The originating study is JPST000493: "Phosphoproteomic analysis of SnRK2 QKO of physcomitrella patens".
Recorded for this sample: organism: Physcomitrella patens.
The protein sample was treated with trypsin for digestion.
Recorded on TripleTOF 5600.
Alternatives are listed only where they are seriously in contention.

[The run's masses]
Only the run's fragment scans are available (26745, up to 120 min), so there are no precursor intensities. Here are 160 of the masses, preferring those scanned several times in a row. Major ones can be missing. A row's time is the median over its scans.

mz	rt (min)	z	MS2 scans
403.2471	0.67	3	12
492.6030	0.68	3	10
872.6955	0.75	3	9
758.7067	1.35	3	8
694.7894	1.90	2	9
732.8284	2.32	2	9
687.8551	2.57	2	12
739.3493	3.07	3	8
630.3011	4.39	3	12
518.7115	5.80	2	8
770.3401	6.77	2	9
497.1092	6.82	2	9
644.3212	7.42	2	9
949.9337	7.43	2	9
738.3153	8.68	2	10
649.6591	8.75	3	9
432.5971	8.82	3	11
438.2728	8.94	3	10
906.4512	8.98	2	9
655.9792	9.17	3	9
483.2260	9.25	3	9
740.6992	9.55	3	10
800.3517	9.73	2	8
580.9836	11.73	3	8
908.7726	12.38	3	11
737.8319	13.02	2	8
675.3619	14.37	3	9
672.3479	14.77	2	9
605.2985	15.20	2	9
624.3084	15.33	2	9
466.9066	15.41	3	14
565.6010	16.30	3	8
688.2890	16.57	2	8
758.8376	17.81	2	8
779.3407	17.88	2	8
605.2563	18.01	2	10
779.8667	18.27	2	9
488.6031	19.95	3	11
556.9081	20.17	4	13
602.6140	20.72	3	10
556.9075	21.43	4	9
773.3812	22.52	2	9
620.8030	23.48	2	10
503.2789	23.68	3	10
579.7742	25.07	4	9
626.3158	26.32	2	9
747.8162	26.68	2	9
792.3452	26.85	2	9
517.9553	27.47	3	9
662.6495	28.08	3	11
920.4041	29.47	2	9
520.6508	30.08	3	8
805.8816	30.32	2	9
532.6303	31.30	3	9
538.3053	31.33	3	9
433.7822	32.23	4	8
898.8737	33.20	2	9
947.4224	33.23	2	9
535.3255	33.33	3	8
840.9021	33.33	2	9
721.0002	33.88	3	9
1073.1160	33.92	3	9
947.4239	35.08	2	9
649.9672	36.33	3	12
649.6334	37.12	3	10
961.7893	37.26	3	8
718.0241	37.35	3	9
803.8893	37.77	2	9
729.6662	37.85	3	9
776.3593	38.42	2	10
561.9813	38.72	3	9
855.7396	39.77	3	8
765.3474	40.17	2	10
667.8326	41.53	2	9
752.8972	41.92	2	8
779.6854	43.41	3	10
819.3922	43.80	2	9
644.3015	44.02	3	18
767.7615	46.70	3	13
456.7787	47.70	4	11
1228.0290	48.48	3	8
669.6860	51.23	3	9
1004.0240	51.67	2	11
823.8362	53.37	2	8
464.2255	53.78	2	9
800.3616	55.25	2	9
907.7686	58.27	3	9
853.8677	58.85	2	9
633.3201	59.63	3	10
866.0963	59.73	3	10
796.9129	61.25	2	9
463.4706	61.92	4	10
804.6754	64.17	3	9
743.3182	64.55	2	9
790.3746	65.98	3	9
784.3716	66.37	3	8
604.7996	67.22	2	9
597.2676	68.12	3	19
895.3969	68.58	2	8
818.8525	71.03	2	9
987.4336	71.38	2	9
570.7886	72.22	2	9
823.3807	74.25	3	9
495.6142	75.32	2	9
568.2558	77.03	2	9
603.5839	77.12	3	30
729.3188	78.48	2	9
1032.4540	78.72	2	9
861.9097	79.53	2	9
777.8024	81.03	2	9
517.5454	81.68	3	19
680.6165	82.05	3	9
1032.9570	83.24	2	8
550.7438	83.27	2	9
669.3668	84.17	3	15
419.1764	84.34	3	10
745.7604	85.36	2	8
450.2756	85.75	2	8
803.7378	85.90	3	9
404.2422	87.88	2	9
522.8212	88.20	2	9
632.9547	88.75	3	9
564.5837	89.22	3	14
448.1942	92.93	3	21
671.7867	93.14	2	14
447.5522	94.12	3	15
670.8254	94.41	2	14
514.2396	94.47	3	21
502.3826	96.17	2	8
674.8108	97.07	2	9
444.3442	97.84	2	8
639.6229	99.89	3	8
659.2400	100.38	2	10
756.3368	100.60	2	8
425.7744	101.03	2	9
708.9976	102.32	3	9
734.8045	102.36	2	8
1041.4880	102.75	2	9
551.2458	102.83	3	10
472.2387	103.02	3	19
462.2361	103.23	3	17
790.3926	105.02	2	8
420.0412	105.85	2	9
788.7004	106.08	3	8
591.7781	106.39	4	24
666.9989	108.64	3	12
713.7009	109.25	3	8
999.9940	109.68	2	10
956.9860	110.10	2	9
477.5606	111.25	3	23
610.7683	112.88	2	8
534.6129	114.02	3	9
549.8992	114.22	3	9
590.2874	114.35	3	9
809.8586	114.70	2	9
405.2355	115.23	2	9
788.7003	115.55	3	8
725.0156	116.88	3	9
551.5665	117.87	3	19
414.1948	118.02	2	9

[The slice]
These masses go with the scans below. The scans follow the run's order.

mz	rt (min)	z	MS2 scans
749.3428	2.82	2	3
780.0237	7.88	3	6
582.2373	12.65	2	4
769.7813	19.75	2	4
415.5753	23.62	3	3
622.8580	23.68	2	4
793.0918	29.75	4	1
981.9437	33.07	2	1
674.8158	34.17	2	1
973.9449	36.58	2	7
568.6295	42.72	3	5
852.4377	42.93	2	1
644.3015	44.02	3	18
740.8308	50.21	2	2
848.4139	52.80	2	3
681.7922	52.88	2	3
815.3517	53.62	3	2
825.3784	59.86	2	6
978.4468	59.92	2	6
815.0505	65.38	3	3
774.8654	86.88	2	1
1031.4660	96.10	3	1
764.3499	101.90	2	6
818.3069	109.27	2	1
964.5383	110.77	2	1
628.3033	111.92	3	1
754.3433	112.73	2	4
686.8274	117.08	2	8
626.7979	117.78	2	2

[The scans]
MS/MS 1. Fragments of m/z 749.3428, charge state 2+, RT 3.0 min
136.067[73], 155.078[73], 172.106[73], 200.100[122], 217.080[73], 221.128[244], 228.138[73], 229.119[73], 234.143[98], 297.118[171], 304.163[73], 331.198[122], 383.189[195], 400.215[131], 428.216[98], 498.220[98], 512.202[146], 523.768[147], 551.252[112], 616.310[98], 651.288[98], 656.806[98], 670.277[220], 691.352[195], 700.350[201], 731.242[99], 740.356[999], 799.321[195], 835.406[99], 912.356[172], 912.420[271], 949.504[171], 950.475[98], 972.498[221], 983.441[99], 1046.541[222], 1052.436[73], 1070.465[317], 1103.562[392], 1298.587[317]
Rank 1: QADISALESAT(+79.97)PSK (confidence 90%) or QADISALES(+79.97)ATPSK (confidence 10%)
Ion assignments under the best match: [(234.14, "y2 +SK"), (331.20, "y3 +P"), (512.20, "y4 +T(+79.97)"), (670.28, "y6 +SA"), (799.32, "y7 +E"), (912.42, "y8 +L"), (983.44, "y9 +A"), (1070.47, "y10 +S"), (1298.59, "y12 +DI"), (200.10, "b2 +QA"), (428.22, "b4 +DI"), (972.50, "y10-H3PO4"), (297.12, "b3-H2O"), (498.22, "b5-NH3"), (172.11, "a2"), (400.22, "a4"), (700.35, "parent-H3PO4++"), (217.08, "int ES"), (229.12, "int DI")]

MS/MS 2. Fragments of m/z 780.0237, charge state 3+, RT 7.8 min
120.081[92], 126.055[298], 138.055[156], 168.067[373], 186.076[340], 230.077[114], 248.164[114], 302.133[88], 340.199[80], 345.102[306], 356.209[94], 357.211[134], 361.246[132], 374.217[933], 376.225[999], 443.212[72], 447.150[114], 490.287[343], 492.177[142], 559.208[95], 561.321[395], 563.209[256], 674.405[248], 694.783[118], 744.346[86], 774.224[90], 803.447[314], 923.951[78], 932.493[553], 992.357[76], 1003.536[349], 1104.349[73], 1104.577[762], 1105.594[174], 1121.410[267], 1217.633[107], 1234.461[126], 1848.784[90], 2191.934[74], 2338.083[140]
Rank 1: DNDFAGDEQEITAEEIAELTK (confidence 99%)
Ion assignments: [(248.16, "y2 +TK"), (361.25, "y3 +L"), (490.29, "y4 +E"), (561.32, "y5 +A"), (674.41, "y6 +I"), (803.45, "y7 +E"), (932.49, "y8 +E"), (1003.54, "y9 +A"), (1104.58, "y10 +T"), (923.95, "y17++"), (230.08, "b2 +DN"), (345.10, "b3 +D"), (492.18, "b4 +F"), (563.21, "b5 +A"), (992.36, "b9"), (1121.41, "b10 +E"), (1234.46, "b11 +I"), (1848.78, "b17"), (2191.93, "b20 +ELT"), (302.13, "int TAE"), (443.21, "int AEEI"), (120.08, "Imm-F")]

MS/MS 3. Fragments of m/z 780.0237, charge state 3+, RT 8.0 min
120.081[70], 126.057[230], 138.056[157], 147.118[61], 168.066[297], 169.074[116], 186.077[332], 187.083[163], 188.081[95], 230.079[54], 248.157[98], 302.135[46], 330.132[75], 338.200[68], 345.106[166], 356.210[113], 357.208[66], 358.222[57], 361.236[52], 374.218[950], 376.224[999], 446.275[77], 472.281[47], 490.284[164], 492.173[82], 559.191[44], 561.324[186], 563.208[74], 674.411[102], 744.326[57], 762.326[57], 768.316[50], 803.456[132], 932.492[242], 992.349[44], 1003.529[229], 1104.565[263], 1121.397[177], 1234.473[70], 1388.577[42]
Same precursor as scan 2 and at about the same time. Shared peaks include that scan's y2, y4, y5, y6, y7, y8, y9 and y10.
Rank 1: DNDFAGDEQEITAEEIAELTK (confidence 99%)
Ion assignments: [(248.16, "y2 +TK"), (490.28, "y4 +EL"), (561.32, "y5 +A"), (674.41, "y6 +I"), (803.46, "y7 +E"), (932.49, "y8 +E"), (1003.53, "y9 +A"), (1104.57, "y10 +T"), (230.08, "b2 +DN"), (345.11, "b3 +D"), (492.17, "b4 +F"), (563.21, "b5 +A"), (992.35, "b9"), (1121.40, "b10 +E"), (1234.47, "b11 +I"), (472.28, "y4-H2O"), (1388.58, "b13-H2O"), (302.14, "int TAE"), (330.13, "int AEE"), (120.08, "Imm-F")]

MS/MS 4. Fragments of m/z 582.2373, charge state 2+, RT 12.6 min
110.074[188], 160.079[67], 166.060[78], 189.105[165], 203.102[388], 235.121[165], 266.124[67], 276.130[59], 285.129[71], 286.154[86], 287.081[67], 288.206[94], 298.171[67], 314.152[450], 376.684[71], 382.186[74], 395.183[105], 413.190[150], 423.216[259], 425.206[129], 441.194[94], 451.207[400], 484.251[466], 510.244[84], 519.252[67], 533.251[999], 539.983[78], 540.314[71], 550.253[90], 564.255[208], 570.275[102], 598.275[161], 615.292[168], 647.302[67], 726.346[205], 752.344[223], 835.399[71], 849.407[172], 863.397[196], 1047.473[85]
Rank 1: S(+79.97)FPHFQHPS (confidence 99%)
Ion assignments: [(203.10, "y2 +PS"), (615.29, "y5 +FQH"), (752.34, "y6 +H"), (376.68, "y6++"), (849.41, "y7 +P"), (425.21, "y7++"), (314.15, "b3-H3PO4"), (451.21, "b4-H3PO4"), (598.28, "b5-H3PO4"), (726.35, "b6-H3PO4"), (863.40, "b7-H3PO4"), (287.08, "a2"), (533.25, "parent-H3PO4++"), (235.12, "int PH"), (382.19, "int FPH"), (550.25, "int HFQH"), (110.07, "Imm-H")]

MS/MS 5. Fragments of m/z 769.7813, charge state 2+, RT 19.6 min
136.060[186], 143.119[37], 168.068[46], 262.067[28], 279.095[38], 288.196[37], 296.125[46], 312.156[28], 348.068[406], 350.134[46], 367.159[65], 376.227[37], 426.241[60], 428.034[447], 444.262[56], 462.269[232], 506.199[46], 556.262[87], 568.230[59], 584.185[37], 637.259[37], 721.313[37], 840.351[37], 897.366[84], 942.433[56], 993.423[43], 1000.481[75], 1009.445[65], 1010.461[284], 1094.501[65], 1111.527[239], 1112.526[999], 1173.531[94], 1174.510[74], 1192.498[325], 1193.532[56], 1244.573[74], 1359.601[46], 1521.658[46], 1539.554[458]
Rank 1: no reliable match

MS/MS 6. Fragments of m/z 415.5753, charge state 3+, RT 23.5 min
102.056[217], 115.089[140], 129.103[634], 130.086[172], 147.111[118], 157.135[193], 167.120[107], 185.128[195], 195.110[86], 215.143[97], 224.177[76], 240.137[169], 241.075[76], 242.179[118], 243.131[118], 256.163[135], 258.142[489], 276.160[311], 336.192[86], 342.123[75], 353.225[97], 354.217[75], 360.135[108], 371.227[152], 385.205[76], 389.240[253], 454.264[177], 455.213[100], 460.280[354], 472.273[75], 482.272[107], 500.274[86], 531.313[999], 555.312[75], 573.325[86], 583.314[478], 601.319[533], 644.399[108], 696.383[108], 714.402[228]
Rank 1: KLEETIAALEK (confidence 99%)
Ion assignments: [(147.11, "y1 +K"), (276.16, "y2 +E"), (389.24, "y3 +L"), (460.28, "y4 +A"), (531.31, "y5 +A"), (644.40, "y6 +I"), (371.23, "b3 +KLE"), (500.27, "b4 +E"), (601.32, "b5 +T"), (714.40, "b6 +I"), (129.10, "y1-H2O"), (130.09, "y1-NH3"), (258.14, "y2-H2O"), (224.18, "b2-H2O"), (583.31, "b5-H2O"), (696.38, "b6-H2O"), (472.27, "a4"), (573.33, "a5"), (157.14, "int IA-CO"), (185.13, "int IA"), (256.16, "int IAA"), (385.21, "int AALE"), (102.06, "Imm-E")]

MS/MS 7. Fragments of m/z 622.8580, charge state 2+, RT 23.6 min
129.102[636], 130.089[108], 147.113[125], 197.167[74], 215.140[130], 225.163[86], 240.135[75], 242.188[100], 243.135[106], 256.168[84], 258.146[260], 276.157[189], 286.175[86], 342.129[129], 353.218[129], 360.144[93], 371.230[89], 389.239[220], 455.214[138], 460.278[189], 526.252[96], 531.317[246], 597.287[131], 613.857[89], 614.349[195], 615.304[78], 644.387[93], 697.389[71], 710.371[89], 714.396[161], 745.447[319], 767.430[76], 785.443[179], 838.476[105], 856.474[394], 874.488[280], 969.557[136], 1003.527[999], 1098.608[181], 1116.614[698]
The same neutral mass as scan 6, in a different charge state and at about the same time. Shared peaks include scan 6's b3, b6, y1, y2, y3, y4, y5 and y6.
Rank 1: KLEETIAALEK (confidence 99%)
Ion assignments: [(147.11, "y1 +K"), (276.16, "y2 +E"), (389.24, "y3 +L"), (460.28, "y4 +A"), (531.32, "y5 +A"), (644.39, "y6 +I"), (745.45, "y7 +T"), (874.49, "y8 +E"), (1003.53, "y9 +E"), (1116.61, "y10 +L"), (242.19, "b2 +KL"), (371.23, "b3 +E"), (714.40, "b6 +ETI"), (785.44, "b7 +A"), (856.47, "b8 +A"), (969.56, "b9 +L"), (1098.61, "b10 +E"), (129.10, "y1-H2O"), (258.15, "y2-H2O"), (225.16, "b2-NH3"), (353.22, "b3-H2O"), (697.39, "b6-NH3"), (767.43, "b7-H2O"), (838.48, "b8-H2O"), (613.86, "parent-H2O++"), (614.35, "parent-NH3++"), (215.14, "int TI"), (243.14, "int LE"), (256.17, "int IAA"), (286.18, "int TIA"), (342.13, "int EET-H2O"), (360.14, "int EET")]

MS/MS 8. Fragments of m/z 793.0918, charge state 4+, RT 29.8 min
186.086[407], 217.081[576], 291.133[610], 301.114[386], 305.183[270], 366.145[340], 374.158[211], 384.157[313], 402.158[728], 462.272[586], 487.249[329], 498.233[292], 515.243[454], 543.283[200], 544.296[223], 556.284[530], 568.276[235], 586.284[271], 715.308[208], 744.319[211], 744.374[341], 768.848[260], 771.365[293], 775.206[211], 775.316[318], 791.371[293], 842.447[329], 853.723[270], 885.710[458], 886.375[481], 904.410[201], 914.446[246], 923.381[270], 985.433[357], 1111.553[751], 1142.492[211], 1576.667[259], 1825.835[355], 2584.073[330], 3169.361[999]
Rank 1: TDGQIANAGSM(+15.99)S(+79.97)DPEHVDHPGDWLTHTGK (confidence 50%) or TDGQIANAGS(+79.97)M(+15.99)SDPEHVDHPGDWLTHTGK (confidence 40%)
Ion assignments under the best match: [(305.18, "y3 +TGK"), (543.28, "y5 +TH"), (842.45, "y7 +WL"), (1111.55, "y10 +PGD"), (556.28, "y10++"), (1825.84, "y16"), (2584.07, "y23"), (885.71, "y24+++ +A"), (923.38, "y25+++ +I"), (217.08, "b2 +TD"), (402.16, "b4 +GQ"), (515.24, "b5 +I"), (586.28, "b6 +A"), (771.37, "b8 +NA"), (791.37, "y14-H2O++"), (384.16, "b4-H2O"), (568.28, "b6-H2O"), (487.25, "a5"), (186.09, "int GQ"), (301.11, "int DGQ")]

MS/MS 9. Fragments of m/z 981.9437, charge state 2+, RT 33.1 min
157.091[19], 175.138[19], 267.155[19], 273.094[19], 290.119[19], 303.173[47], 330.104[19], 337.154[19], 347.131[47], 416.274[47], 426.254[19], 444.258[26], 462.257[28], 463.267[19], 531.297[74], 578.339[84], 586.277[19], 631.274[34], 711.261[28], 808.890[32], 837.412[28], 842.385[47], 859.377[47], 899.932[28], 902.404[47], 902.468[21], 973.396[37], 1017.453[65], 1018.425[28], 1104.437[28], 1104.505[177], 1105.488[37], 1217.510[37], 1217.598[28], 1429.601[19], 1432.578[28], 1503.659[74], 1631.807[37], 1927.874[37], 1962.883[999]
Rank 1: W(+31.99)AGLGNDISDDQQDIQR (confidence 85%) or other (confidence 15%)
Ion assignments: [(303.17, "y2 +QR"), (531.30, "y4 +DI"), (1017.45, "y8"), (1104.51, "y9 +S"), (1217.60, "y10 +I"), (1503.66, "y13 +GND"), (808.89, "y14++ +L"), (347.13, "b3 +W(+31.99)AG"), (631.27, "b6 +LGN"), (859.38, "b8 +DI"), (1432.58, "b13"), (1429.60, "y12-NH3")]

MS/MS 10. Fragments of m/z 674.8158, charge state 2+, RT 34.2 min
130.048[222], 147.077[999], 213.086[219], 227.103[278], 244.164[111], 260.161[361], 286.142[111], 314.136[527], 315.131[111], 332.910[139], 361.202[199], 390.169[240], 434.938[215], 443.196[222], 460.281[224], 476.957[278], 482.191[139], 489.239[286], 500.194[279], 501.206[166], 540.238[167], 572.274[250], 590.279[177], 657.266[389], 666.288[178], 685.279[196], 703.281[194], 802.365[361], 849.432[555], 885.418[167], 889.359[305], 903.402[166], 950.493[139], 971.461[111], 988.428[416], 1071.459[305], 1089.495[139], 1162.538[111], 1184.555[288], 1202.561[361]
Rank 1: DAPDTPEYVTIQ (confidence 99%)
Ion assignments: [(147.08, "y1 +Q"), (260.16, "y2 +I"), (361.20, "y3 +T"), (460.28, "y4 +V"), (849.43, "y7 +PEY"), (950.49, "y8 +T"), (500.19, "b5"), (889.36, "b8 +PEY"), (988.43, "b9 +V"), (1202.56, "b11 +TI"), (130.05, "y1-NH3"), (482.19, "b5-H2O"), (1071.46, "b10-H2O"), (1184.56, "b11-H2O"), (213.09, "int PD"), (227.10, "int PE"), (314.14, "int PDT"), (390.17, "int PEY"), (489.24, "int PEYV"), (590.28, "int PEYVT")]

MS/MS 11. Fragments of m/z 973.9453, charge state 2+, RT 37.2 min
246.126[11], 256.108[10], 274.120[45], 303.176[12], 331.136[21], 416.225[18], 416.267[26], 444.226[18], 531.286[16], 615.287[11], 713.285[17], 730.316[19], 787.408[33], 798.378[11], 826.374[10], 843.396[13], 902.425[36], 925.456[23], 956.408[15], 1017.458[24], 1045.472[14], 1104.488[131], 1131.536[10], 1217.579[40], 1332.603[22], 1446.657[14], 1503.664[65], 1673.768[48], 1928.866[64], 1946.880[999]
Against scan 9, the neutral mass is about 16.00 Da lighter. The peaks in common include scan 9's y2, y4, y8, y9, y10 and y13. Moved by the same mass: that scan's b3 to 331.14, b6 to 615.29, b8 to 843.40.
Rank 1: W(+15.99)AGLGNDISDDQQDIQR (confidence 75%) or other (confidence 25%)
Ion assignments: [(303.18, "y2 +QR"), (416.27, "y3 +I"), (531.29, "y4 +D"), (787.41, "y6 +QQ"), (902.43, "y7 +D"), (1017.46, "y8 +D"), (1104.49, "y9 +S"), (1217.58, "y10 +I"), (1332.60, "y11 +D"), (1446.66, "y12 +N"), (1503.66, "y13 +G"), (1673.77, "y15 +GL"), (274.12, "b2 +W(+15.99)A"), (331.14, "b3 +G"), (444.23, "b4 +L"), (615.29, "b6 +GN"), (730.32, "b7 +D"), (843.40, "b8 +I"), (1045.47, "b10 +SD"), (256.11, "b2-H2O"), (713.29, "b7-NH3"), (826.37, "b8-NH3"), (246.13, "a2"), (1946.88, "parent")]

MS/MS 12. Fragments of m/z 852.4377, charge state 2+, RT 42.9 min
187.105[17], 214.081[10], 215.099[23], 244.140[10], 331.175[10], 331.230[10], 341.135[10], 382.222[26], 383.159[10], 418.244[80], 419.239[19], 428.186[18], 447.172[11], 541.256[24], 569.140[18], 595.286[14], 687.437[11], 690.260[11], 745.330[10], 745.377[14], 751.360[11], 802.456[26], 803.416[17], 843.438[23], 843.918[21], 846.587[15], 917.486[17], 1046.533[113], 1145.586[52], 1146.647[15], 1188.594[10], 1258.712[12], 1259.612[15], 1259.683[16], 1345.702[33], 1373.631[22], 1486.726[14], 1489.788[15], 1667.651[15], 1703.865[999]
Rank 1: DVGSSLVEDDKIDLAK (confidence 99%)
Ion assignments: [(331.23, "y3 +LAK"), (687.44, "y6 +KID"), (802.46, "y7 +D"), (917.49, "y8 +D"), (1046.53, "y9 +E"), (1145.59, "y10 +V"), (1258.71, "y11 +L"), (1345.70, "y12 +S"), (1489.79, "y14 +GS"), (745.38, "y14++"), (215.10, "b2 +DV"), (1373.63, "b13"), (1486.73, "b14 +L"), (428.19, "b5-H2O"), (541.26, "b6-H2O"), (187.11, "a2"), (843.44, "parent-H2O++"), (843.92, "parent-NH3++"), (1703.87, "parent")]

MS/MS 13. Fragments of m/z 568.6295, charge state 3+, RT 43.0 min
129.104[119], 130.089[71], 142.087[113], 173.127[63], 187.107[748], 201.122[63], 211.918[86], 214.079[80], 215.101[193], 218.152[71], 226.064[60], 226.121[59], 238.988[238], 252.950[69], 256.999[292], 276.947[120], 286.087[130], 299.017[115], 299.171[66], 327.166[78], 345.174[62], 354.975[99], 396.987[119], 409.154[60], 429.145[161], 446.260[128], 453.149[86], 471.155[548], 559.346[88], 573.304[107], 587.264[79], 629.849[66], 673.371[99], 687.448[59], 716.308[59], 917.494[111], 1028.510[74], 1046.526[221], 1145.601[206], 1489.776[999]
Same neutral mass as scan 12, in a different charge state and at about the same time. Shared peaks include that scan's b2, y6, y8, y9, y10 and y14.
Rank 1: DVGSSLVEDDKIDLAK (confidence 99%)
Ion assignments: [(218.15, "y2 +AK"), (446.26, "y4 +DL"), (559.35, "y5 +I"), (687.45, "y6 +K"), (917.49, "y8 +DD"), (1046.53, "y9 +E"), (1145.60, "y10 +V"), (573.30, "y10++"), (629.85, "y11++ +L"), (673.37, "y12++ +S"), (1489.78, "y14 +GS"), (215.10, "b2 +DV"), (129.10, "y1-H2O"), (201.12, "y2-NH3"), (1028.51, "y9-H2O"), (187.11, "a2"), (345.17, "int GSSL")]

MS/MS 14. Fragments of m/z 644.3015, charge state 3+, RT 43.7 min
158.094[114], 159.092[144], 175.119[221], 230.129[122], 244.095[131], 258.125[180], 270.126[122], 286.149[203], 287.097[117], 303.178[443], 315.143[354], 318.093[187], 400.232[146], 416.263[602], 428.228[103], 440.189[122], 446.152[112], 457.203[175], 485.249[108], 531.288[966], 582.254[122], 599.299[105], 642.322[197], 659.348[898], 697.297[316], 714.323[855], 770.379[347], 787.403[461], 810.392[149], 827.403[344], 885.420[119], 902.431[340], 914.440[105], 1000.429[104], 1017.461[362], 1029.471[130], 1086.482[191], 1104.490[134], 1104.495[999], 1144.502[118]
Against scan 9, the neutral mass is about 31.99 Da lighter. Shared peaks include scan 9's y2, y4, y8 and y9. Shifted by that mass: that scan's b3 to 315.14, b6 to 599.30, b8 to 827.40.
Rank 1: WAGLGNDISDDQQDIQR (confidence 98%)
Ion assignments: [(175.12, "y1 +R"), (303.18, "y2 +Q"), (416.26, "y3 +I"), (531.29, "y4 +D"), (659.35, "y5 +Q"), (787.40, "y6 +Q"), (902.43, "y7 +D"), (1017.46, "y8 +D"), (1104.49, "y9 +S"), (258.13, "b2 +WA"), (315.14, "b3 +G"), (428.23, "b4 +L"), (485.25, "b5 +G"), (599.30, "b6 +N"), (714.32, "b7 +D"), (827.40, "b8 +I"), (914.44, "b9 +S"), (1029.47, "b10 +D"), (1144.50, "b11 +D"), (158.09, "y1-NH3"), (286.15, "y2-NH3"), (642.32, "y5-NH3"), (770.38, "y6-NH3"), (885.42, "y7-NH3"), (1000.43, "y8-NH3"), (1086.48, "y9-H2O"), (697.30, "b7-NH3"), (810.39, "b8-NH3"), (230.13, "a2"), (400.23, "a4"), (244.10, "int DQ"), (287.10, "int GND"), (318.09, "int SDD"), (446.15, "int SDDQ"), (159.09, "Imm-W")]

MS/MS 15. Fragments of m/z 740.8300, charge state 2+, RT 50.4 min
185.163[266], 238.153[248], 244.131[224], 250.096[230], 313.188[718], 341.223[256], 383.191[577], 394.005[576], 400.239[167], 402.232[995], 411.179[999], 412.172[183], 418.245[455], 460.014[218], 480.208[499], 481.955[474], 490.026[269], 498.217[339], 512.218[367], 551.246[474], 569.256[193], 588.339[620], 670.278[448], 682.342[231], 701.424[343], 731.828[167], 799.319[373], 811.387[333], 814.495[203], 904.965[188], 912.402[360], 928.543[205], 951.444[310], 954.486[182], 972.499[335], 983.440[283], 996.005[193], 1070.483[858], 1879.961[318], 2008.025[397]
Against scan 1, the neutral mass is about 17.03 Da lighter. Recurring here: scan 1's y6, y7, y8 and y9.
Rank 1: (-17.03)-QADISALESATPS(+79.97)K (confidence 98%)
Ion assignments: [(512.22, "y4"), (670.28, "y6 +SA"), (799.32, "y7 +E"), (912.40, "y8 +L"), (983.44, "y9 +A"), (498.22, "b5"), (569.26, "b6 +A"), (682.34, "b7 +L"), (811.39, "b8 +E"), (1070.48, "b11 +SAT"), (313.19, "y3-H3PO4"), (972.50, "y10-H3PO4"), (480.21, "b5-H2O"), (551.25, "b6-H2O"), (951.44, "b10-H2O"), (731.83, "parent-H2O++")]
Apparently also in the isolation window: LVQALC(+57.02)QEHNVNLISVPSAK, charge 3, m/z 740.73; its peaks: y4 402.23, y8 814.50, y9 928.54, y17 1879.96, y18 2008.03

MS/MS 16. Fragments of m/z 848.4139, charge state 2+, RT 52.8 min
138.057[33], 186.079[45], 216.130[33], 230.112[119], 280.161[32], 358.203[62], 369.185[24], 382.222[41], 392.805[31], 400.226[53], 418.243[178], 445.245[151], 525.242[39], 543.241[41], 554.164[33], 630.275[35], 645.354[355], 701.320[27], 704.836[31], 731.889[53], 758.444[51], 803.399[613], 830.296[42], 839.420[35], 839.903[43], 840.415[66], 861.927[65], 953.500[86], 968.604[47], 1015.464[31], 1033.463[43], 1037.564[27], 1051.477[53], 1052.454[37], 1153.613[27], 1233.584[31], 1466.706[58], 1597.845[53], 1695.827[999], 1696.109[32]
Rank 1: SSLGSES(+79.97)PLISISKPN (confidence 40%) or SSLGSES(+79.97)PLISLSKPN (confidence 40%) or SSLGS(+79.97)ESPLISISKPN (confidence 5%)
Ion assignments under the best match: [(230.11, "y2 +PN"), (358.20, "y3 +K"), (445.25, "y4 +S"), (645.35, "y6 +SI"), (758.44, "y7 +I"), (704.84, "y13++"), (1051.48, "b10"), (1466.71, "b14"), (543.24, "b6-H2O"), (630.28, "b7-H3PO4"), (840.42, "b9-H3PO4"), (953.50, "b10-H3PO4"), (1033.46, "b10-H2O"), (1153.61, "b12-H3PO4"), (1233.58, "b12-H2O"), (839.42, "parent-H2O++"), (839.90, "parent-NH3++")]

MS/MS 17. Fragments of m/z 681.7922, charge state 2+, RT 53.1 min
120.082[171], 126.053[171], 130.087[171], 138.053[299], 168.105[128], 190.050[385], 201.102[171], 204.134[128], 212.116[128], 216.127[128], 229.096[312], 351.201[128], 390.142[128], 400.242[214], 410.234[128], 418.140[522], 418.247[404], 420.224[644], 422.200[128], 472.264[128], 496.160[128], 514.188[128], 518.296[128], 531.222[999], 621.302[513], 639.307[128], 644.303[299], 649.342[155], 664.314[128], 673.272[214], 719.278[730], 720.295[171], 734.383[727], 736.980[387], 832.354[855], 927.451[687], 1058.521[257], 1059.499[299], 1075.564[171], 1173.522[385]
Rank 1: (+42.01)-M(+15.99)NNLLSNS(+79.97)FGK (confidence 98%)
Ion assignments: [(204.13, "y2 +GK"), (351.20, "y3 +F"), (719.28, "y6 +SNS(+79.97)"), (832.35, "y7 +L"), (1059.50, "y9 +NL"), (1173.52, "y10 +N"), (190.05, "b1 +(+42.01)-M(+15.99)"), (418.14, "b3 +NN"), (531.22, "b4 +L"), (644.30, "b5 +L"), (130.09, "y1-NH3"), (420.22, "y4-H3PO4"), (621.30, "y6-H3PO4"), (734.38, "y7-H3PO4"), (1075.56, "y10-H3PO4"), (514.19, "b4-NH3"), (390.14, "a3"), (673.27, "parent-NH3++"), (120.08, "Imm-F")]

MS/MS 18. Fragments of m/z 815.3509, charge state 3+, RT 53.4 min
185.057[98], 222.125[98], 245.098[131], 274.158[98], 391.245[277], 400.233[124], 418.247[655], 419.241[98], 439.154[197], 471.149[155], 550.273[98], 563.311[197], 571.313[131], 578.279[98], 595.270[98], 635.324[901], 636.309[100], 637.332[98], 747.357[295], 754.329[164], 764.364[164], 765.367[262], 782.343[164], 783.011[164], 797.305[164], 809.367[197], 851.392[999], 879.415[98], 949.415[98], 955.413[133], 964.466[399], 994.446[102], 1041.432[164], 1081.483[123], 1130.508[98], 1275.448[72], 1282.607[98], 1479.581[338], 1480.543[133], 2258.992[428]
Rank 1: GITS(+79.97)PPTEDSGGGGGELSEPM(+15.99)PFK at M+1 (confidence 75%) or GIT(+79.97)SPPTEDSGGGGGELSEPM(+15.99)PFK at M+1 (confidence 10%) or other (confidence 15%)
Ion assignments under the best match: [(635.32, "y5"), (764.36, "y6 +E"), (851.39, "y7 +S"), (964.47, "y8 +L"), (439.15, "b4"), (1479.58, "b16"), (595.27, "y11-H2O++"), (782.34, "y16-NH3++"), (994.45, "y20-NH3++"), (765.37, "b8-H3PO4"), (1081.48, "b12-H3PO4")]

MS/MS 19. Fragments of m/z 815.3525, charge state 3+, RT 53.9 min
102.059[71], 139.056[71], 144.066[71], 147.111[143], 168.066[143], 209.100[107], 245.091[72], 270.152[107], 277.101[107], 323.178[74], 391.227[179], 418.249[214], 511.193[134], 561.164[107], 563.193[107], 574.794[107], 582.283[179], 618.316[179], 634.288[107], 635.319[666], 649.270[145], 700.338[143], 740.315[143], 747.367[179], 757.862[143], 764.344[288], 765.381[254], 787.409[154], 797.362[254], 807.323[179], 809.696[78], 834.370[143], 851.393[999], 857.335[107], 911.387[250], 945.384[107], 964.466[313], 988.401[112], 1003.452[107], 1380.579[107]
Rank 1: GITS(+79.97)PPTEDSGGGGGELSEPM(+15.99)PFK at M+1 (confidence 70%) or GIT(+79.97)SPPTEDSGGGGGELSEPM(+15.99)PFK at M+1 (confidence 10%) or GITSPPTEDS(+79.97)GGGGGELSEPM(+15.99)PFK at M+1 (confidence 5%) or other (confidence 15%)
Ion assignments under the best match: [(147.11, "y1 +K"), (391.23, "y3 +PF"), (635.32, "y5 +PM(+15.99)"), (764.34, "y6 +E"), (851.39, "y7 +S"), (964.47, "y8 +L"), (834.37, "y7-NH3"), (765.38, "b8-H3PO4")]

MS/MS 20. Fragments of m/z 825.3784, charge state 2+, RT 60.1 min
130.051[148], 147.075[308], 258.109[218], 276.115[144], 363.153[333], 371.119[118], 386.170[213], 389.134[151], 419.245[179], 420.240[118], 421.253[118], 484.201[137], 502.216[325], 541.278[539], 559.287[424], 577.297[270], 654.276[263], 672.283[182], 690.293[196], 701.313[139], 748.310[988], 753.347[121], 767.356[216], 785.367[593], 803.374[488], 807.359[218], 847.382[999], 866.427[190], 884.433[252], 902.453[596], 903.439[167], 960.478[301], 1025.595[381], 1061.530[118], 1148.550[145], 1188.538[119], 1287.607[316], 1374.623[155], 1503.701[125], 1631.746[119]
Rank 1: DGSELSTIVGNDVSEQ (confidence 99%)
Ion assignments: [(147.08, "y1 +Q"), (276.12, "y2 +E"), (363.15, "y3 +S"), (748.31, "y7"), (847.38, "y8 +V"), (960.48, "y9 +I"), (1061.53, "y10 +T"), (1148.55, "y11 +S"), (389.13, "b4"), (502.22, "b5 +L"), (690.29, "b7 +ST"), (803.37, "b8 +I"), (902.45, "b9 +V"), (1188.54, "b12 +GND"), (1287.61, "b13 +V"), (1374.62, "b14 +S"), (1503.70, "b15 +E"), (130.05, "y1-NH3"), (258.11, "y2-H2O"), (371.12, "b4-H2O"), (484.20, "b5-H2O"), (672.28, "b7-H2O"), (785.37, "b8-H2O"), (884.43, "b9-H2O"), (386.17, "int VGND")]

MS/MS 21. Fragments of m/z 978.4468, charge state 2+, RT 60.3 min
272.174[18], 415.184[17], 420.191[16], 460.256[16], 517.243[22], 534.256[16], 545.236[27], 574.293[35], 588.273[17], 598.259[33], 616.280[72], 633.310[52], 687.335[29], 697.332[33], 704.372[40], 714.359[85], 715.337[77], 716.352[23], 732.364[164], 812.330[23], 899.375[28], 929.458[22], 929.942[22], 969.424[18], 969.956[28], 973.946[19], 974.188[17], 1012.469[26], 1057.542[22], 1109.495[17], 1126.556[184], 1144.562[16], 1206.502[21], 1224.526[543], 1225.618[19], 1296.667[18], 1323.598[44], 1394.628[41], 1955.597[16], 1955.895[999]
Rank 1: GGVSNFAVPDLSGT(+79.97)NGQGAK (confidence 90%)
Ion assignments: [(460.26, "y5"), (574.29, "y6 +N"), (812.33, "y8 +GT(+79.97)"), (899.38, "y9 +S"), (1224.53, "y12 +PDL"), (1323.60, "y13 +V"), (1394.63, "y14 +A"), (633.31, "b7"), (732.36, "b8 +V"), (1057.54, "b11 +PDL"), (1144.56, "b12 +S"), (1206.50, "y12-H2O"), (1225.62, "y13-H3PO4"), (1296.67, "y14-H3PO4"), (545.24, "b6-NH3"), (616.28, "b7-NH3"), (714.36, "b8-H2O"), (715.34, "b8-NH3"), (1126.56, "b12-H2O"), (704.37, "a8"), (929.46, "parent-H3PO4++"), (969.42, "parent-H2O++"), (1955.90, "parent"), (420.19, "int SNFA")]

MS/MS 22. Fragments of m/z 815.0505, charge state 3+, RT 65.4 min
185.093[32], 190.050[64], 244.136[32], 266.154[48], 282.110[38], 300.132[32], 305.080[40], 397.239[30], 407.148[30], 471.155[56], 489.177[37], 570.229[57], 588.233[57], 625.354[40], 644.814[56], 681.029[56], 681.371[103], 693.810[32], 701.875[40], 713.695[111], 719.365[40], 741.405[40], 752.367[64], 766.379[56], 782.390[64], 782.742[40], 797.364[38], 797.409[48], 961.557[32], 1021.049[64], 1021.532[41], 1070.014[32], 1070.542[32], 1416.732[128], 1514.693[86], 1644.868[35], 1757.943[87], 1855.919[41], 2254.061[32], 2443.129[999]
Rank 1: (+42.01)-M(+15.99)DPSVLLDKPNSTRENVFS(+79.97)R (confidence 95%)
Ion assignments: [(489.18, "y3 +FS(+79.97)R"), (693.81, "y11++"), (1514.69, "y12 +K"), (1070.01, "y18++"), (2254.06, "y19 +D"), (190.05, "b1 +(+42.01)-M(+15.99)"), (305.08, "b2 +D"), (588.23, "b5 +PSV"), (1855.92, "b16"), (244.14, "y2-H3PO4"), (644.81, "y11-H3PO4++"), (1416.73, "y12-H3PO4"), (766.38, "y13-H3PO4++"), (1644.87, "y14-H3PO4"), (1757.94, "y15-H3PO4"), (1021.05, "y18-H3PO4++"), (471.16, "b4-H2O"), (570.23, "b5-H2O"), (782.39, "parent-H3PO4+++"), (397.24, "int PSVL")]

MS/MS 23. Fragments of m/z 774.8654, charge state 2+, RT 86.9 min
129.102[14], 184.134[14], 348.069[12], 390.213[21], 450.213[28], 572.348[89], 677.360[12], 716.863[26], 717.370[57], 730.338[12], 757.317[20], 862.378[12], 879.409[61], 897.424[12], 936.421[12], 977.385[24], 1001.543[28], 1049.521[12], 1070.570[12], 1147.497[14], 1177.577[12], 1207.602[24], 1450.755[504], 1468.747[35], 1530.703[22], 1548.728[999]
Rank 1: RSHS(+79.97)NISDGIQVR (confidence 85%) or RS(+79.97)HSNISDGIQVR (confidence 10%)
Ion assignments under the best match: [(572.35, "y5"), (1001.54, "y9"), (977.39, "b8"), (1147.50, "b10 +GI"), (1070.57, "y10-H3PO4"), (1207.60, "y11-H3PO4"), (450.21, "b4-H3PO4"), (677.36, "b6-H3PO4"), (757.32, "b6-H2O"), (879.41, "b8-H3PO4"), (936.42, "b9-H3PO4"), (1049.52, "b10-H3PO4"), (1177.58, "b11-H3PO4"), (1548.73, "parent")]

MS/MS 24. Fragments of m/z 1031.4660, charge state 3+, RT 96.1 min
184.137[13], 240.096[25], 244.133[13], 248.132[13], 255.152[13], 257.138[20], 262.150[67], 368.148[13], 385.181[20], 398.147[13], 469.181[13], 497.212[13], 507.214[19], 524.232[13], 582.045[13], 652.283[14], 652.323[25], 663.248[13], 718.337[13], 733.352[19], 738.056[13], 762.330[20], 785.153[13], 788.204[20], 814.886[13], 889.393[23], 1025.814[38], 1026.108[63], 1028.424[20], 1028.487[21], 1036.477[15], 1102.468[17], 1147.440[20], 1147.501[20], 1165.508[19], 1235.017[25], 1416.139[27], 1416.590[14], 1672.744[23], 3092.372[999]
Rank 1: (-17.03)-QQQQQHQFEQQNHQQQQQQQFDSR (confidence 90%)
Ion assignments: [(262.15, "y2 +SR"), (240.10, "b2 +(-17.03)-QQ"), (889.39, "b7"), (1036.48, "b8 +F"), (1165.51, "b9 +E"), (1672.74, "b13"), (1416.14, "b22++"), (507.21, "y4-NH3"), (1147.50, "b9-H2O"), (3092.37, "parent")]

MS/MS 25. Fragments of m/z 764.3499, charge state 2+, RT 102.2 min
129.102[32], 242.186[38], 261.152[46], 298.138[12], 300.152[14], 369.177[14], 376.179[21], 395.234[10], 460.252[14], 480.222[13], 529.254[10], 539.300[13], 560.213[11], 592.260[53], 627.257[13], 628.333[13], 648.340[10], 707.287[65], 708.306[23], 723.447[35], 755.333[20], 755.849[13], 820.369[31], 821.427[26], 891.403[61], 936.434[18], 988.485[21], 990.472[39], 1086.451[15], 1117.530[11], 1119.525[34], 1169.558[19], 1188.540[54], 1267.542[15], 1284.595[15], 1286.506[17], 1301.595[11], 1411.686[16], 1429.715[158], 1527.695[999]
Rank 1: KLS(+79.97)EVAIDSEDNK (confidence 99%)
Ion assignments: [(261.15, "y2 +NK"), (376.18, "y3 +D"), (592.26, "y5 +SE"), (707.29, "y6 +D"), (820.37, "y7 +I"), (891.40, "y8 +A"), (990.47, "y9 +V"), (1119.53, "y10 +E"), (1286.51, "y11 +S(+79.97)"), (242.19, "b2 +KL"), (821.43, "b7"), (936.43, "b8 +D"), (1267.54, "b11 +SED"), (129.10, "y1-H2O"), (1188.54, "y11-H3PO4"), (723.45, "b7-H3PO4"), (1169.56, "b11-H3PO4"), (755.33, "parent-H2O++"), (755.85, "parent-NH3++"), (1527.70, "parent"), (300.15, "int EVA")]

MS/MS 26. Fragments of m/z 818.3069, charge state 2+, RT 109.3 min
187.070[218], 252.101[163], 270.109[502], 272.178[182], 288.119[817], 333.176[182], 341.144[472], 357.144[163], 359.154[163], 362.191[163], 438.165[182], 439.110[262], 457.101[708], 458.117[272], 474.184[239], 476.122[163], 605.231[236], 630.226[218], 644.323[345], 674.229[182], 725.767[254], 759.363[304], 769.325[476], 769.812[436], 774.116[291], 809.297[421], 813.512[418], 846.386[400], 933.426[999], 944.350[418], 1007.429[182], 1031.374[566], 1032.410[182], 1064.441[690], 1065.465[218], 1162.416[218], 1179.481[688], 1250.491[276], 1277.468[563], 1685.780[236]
Rank 1: DATADMSSDLS(+79.97)EGEK (confidence 99%)
Ion assignments: [(333.18, "y3 +GEK"), (944.35, "y8"), (1031.37, "y9 +S"), (1162.42, "y10 +M"), (1277.47, "y11 +D"), (187.07, "b2 +DA"), (288.12, "b3 +T"), (359.15, "b4 +A"), (474.18, "b5 +D"), (605.23, "b6 +M"), (644.32, "y6-H3PO4"), (759.36, "y7-H3PO4"), (846.39, "y8-H3PO4"), (933.43, "y9-H3PO4"), (1064.44, "y10-H3PO4"), (1179.48, "y11-H3PO4"), (630.23, "y11-H2O++"), (270.11, "b3-H2O"), (341.14, "b4-H2O"), (769.33, "parent-H3PO4++"), (809.30, "parent-H2O++")]

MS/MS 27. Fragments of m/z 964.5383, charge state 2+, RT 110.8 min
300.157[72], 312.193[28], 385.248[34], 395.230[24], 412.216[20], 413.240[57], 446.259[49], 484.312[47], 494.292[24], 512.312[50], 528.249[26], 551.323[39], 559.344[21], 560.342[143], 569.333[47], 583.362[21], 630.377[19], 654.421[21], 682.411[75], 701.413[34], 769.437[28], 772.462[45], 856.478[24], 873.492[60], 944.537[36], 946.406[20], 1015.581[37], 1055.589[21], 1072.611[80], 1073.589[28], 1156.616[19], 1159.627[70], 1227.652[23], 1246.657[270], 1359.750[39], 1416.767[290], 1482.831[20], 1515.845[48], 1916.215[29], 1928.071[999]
Rank 1: EGLLVGISSGAATAAAIEVAK (confidence 99%)
Ion assignments: [(446.26, "y4"), (559.34, "y5 +I"), (630.38, "y6 +A"), (701.41, "y7 +A"), (772.46, "y8 +A"), (873.49, "y9 +T"), (944.54, "y10 +A"), (1015.58, "y11 +A"), (1072.61, "y12 +G"), (1159.63, "y13 +S"), (1246.66, "y14 +S"), (1359.75, "y15 +I"), (1416.77, "y16 +G"), (1515.85, "y17 +V"), (300.16, "b3 +EGL"), (413.24, "b4 +L"), (512.31, "b5 +V"), (569.33, "b6 +G"), (682.41, "b7 +I"), (769.44, "b8 +S"), (856.48, "b9 +S"), (1055.59, "b12 +GAA"), (1156.62, "b13 +T"), (1227.65, "b14 +A"), (1482.83, "b17 +AAI"), (395.23, "b4-H2O"), (494.29, "b5-H2O"), (551.32, "b6-H2O"), (484.31, "a5"), (654.42, "a7"), (1928.07, "parent")]

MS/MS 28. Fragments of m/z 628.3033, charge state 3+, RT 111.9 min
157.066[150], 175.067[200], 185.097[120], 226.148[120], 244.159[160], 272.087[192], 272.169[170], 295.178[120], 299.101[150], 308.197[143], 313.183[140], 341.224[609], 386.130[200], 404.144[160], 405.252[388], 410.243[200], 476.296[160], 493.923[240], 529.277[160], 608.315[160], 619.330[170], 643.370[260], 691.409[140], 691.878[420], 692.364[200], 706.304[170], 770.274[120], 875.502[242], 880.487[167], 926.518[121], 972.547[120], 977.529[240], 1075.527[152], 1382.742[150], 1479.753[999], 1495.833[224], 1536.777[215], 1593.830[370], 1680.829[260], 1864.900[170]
Rank 1: DSSGGPPPLPASPSKS(+79.97)PPK (confidence 50%) or DSSGGPPPLPAS(+79.97)PSKSPPK (confidence 40%) or DSSGGPPPLPASPS(+79.97)KSPPK (confidence 5%)
Ion assignments under the best match: [(341.22, "y3 +PPK"), (1075.53, "y10"), (1382.74, "y13 +PPL"), (1479.75, "y14 +P"), (1536.78, "y15 +G"), (1593.83, "y16 +G"), (1680.83, "y17 +S"), (404.14, "b5"), (410.24, "y4-H3PO4"), (706.30, "y6-NH3"), (313.18, "y6-H3PO4++"), (880.49, "y9-H3PO4"), (977.53, "y10-H3PO4"), (691.41, "y14-H3PO4++"), (1495.83, "y16-H3PO4"), (272.09, "b3-H2O"), (386.13, "b5-H2O"), (308.20, "int PPL"), (405.25, "int PPPL")]

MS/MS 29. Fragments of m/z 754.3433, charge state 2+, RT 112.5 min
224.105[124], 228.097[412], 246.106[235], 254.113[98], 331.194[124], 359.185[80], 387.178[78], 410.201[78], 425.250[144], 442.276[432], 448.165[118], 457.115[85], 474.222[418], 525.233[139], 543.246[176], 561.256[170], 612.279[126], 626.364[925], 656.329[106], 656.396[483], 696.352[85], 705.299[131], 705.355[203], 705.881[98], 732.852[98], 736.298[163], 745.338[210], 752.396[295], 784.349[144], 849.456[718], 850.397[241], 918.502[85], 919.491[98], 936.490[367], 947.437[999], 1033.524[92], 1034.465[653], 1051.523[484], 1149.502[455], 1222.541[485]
Rank 1: SSALDSPGS(+79.97)PSPGLR (confidence 98%)
Ion assignments: [(442.28, "y4"), (626.36, "y6 +PS"), (850.40, "y8 +GS(+79.97)"), (947.44, "y9 +P"), (1034.47, "y10 +S"), (1149.50, "y11 +D"), (246.11, "b3 +SSA"), (474.22, "b5 +LD"), (561.26, "b6 +S"), (425.25, "y4-NH3"), (752.40, "y8-H3PO4"), (849.46, "y9-H3PO4"), (936.49, "y10-H3PO4"), (1051.52, "y11-H3PO4"), (228.10, "b3-H2O"), (543.25, "b6-H2O"), (784.35, "b9-H3PO4"), (705.36, "parent-H3PO4++"), (745.34, "parent-H2O++")]

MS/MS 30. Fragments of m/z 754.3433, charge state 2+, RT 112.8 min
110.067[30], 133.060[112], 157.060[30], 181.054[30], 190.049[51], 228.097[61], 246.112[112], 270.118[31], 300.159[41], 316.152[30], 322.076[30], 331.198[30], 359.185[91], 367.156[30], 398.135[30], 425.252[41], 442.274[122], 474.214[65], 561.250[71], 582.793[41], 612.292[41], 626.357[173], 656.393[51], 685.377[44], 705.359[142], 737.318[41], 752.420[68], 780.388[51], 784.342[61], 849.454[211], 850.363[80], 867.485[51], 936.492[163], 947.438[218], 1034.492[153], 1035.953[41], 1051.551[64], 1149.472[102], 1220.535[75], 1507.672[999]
Same precursor as scan 29 and at about the same time. Recurring here: that scan's b3, b5, b6, y4, y6 and y9.
Rank 1: SSALDSPGS(+79.97)PSPGLR (confidence 98%)
Ion assignments: [(442.27, "y4"), (626.36, "y6 +PS"), (850.36, "y8 +GS(+79.97)"), (947.44, "y9 +P"), (1149.47, "y11 +DS"), (246.11, "b3 +SSA"), (359.19, "b4 +L"), (474.21, "b5 +D"), (561.25, "b6 +S"), (425.25, "y4-NH3"), (752.42, "y8-H3PO4"), (849.45, "y9-H3PO4"), (936.49, "y10-H3PO4"), (582.79, "y12-H3PO4++"), (157.06, "b2-H2O"), (228.10, "b3-H2O"), (784.34, "b9-H3PO4"), (331.20, "a4"), (705.36, "parent-H3PO4++"), (1507.67, "parent"), (322.08, "int PGS(+79.97)")]

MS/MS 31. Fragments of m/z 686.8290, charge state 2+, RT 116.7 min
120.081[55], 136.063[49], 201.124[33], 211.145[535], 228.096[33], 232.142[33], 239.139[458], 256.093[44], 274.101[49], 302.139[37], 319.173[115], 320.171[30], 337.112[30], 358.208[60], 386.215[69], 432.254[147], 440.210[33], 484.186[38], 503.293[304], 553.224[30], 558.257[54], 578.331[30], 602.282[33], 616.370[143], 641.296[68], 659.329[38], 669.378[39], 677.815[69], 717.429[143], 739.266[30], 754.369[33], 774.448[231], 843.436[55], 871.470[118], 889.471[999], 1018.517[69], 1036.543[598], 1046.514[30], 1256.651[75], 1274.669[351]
Rank 1: no peptide assigned

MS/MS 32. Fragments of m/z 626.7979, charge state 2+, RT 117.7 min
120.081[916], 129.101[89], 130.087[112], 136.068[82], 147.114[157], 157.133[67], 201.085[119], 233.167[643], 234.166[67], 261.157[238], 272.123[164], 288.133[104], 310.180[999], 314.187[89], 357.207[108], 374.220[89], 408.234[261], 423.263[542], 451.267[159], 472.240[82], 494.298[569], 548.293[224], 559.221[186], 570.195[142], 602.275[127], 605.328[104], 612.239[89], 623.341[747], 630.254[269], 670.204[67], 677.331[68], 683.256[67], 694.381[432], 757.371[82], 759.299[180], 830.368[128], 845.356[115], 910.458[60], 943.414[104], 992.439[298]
Rank 1: FLFC(+47.98)AEAIYK (confidence 45%) or FLFC(+47.98)AEALYK (confidence 45%)
Ion assignments under the best match: [(147.11, "y1 +K"), (310.18, "y2 +Y"), (423.26, "y3 +I"), (494.30, "y4 +A"), (623.34, "y5 +E"), (694.38, "y6 +A"), (845.36, "y7 +C(+47.98)"), (992.44, "y8 +F"), (261.16, "b2 +FL"), (408.23, "b3 +F"), (559.22, "b4 +C(+47.98)"), (630.25, "b5 +A"), (759.30, "b6 +E"), (943.41, "b8 +AI"), (129.10, "y1-H2O"), (130.09, "y1-NH3"), (605.33, "y5-H2O"), (612.24, "b5-H2O"), (233.17, "a2"), (201.09, "int AE"), (272.12, "int AEA"), (120.08, "Imm-F")]

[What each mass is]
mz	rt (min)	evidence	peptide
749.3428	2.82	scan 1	QADISALESAT(+79.97)PSK (site uncertain)
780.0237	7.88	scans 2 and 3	DNDFAGDEQEITAEEIAELTK
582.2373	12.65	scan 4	S(+79.97)FPHFQHPS
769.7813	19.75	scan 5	not assigned
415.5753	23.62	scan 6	KLEETIAALEK
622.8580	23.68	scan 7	KLEETIAALEK
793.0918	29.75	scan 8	TDGQIANAGSM(+15.99)S(+79.97)DPEHVDHPGDWLTHTGK (site uncertain)
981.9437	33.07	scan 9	W(+31.99)AGLGNDISDDQQDIQR
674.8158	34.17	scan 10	DAPDTPEYVTIQ
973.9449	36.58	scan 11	W(+15.99)AGLGNDISDDQQDIQR (uncertain)
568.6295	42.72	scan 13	DVGSSLVEDDKIDLAK
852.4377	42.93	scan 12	DVGSSLVEDDKIDLAK
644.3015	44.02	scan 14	WAGLGNDISDDQQDIQR
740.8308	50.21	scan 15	(-17.03)-QADISALESATPS(+79.97)K
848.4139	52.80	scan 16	SSLGSES(+79.97)PLISISKPN (site uncertain)
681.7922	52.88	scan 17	(+42.01)-M(+15.99)NNLLSNS(+79.97)FGK
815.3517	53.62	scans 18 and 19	GITS(+79.97)PPTEDSGGGGGELSEPM(+15.99)PFK at M+1 (site uncertain)
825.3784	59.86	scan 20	DGSELSTIVGNDVSEQ
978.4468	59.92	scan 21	GGVSNFAVPDLSGT(+79.97)NGQGAK
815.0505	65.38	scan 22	(+42.01)-M(+15.99)DPSVLLDKPNSTRENVFS(+79.97)R
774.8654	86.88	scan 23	RSHS(+79.97)NISDGIQVR (site uncertain)
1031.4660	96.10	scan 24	(-17.03)-QQQQQHQFEQQNHQQQQQQQFDSR
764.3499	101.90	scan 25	KLS(+79.97)EVAIDSEDNK
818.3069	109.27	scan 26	DATADMSSDLS(+79.97)EGEK
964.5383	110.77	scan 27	EGLLVGISSGAATAAAIEVAK
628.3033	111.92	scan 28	DSSGGPPPLPASPSKS(+79.97)PPK (site uncertain)
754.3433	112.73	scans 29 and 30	SSALDSPGS(+79.97)PSPGLR
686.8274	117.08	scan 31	not assigned
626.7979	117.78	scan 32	FLFC(+47.98)AEAIYK (I or L uncertain)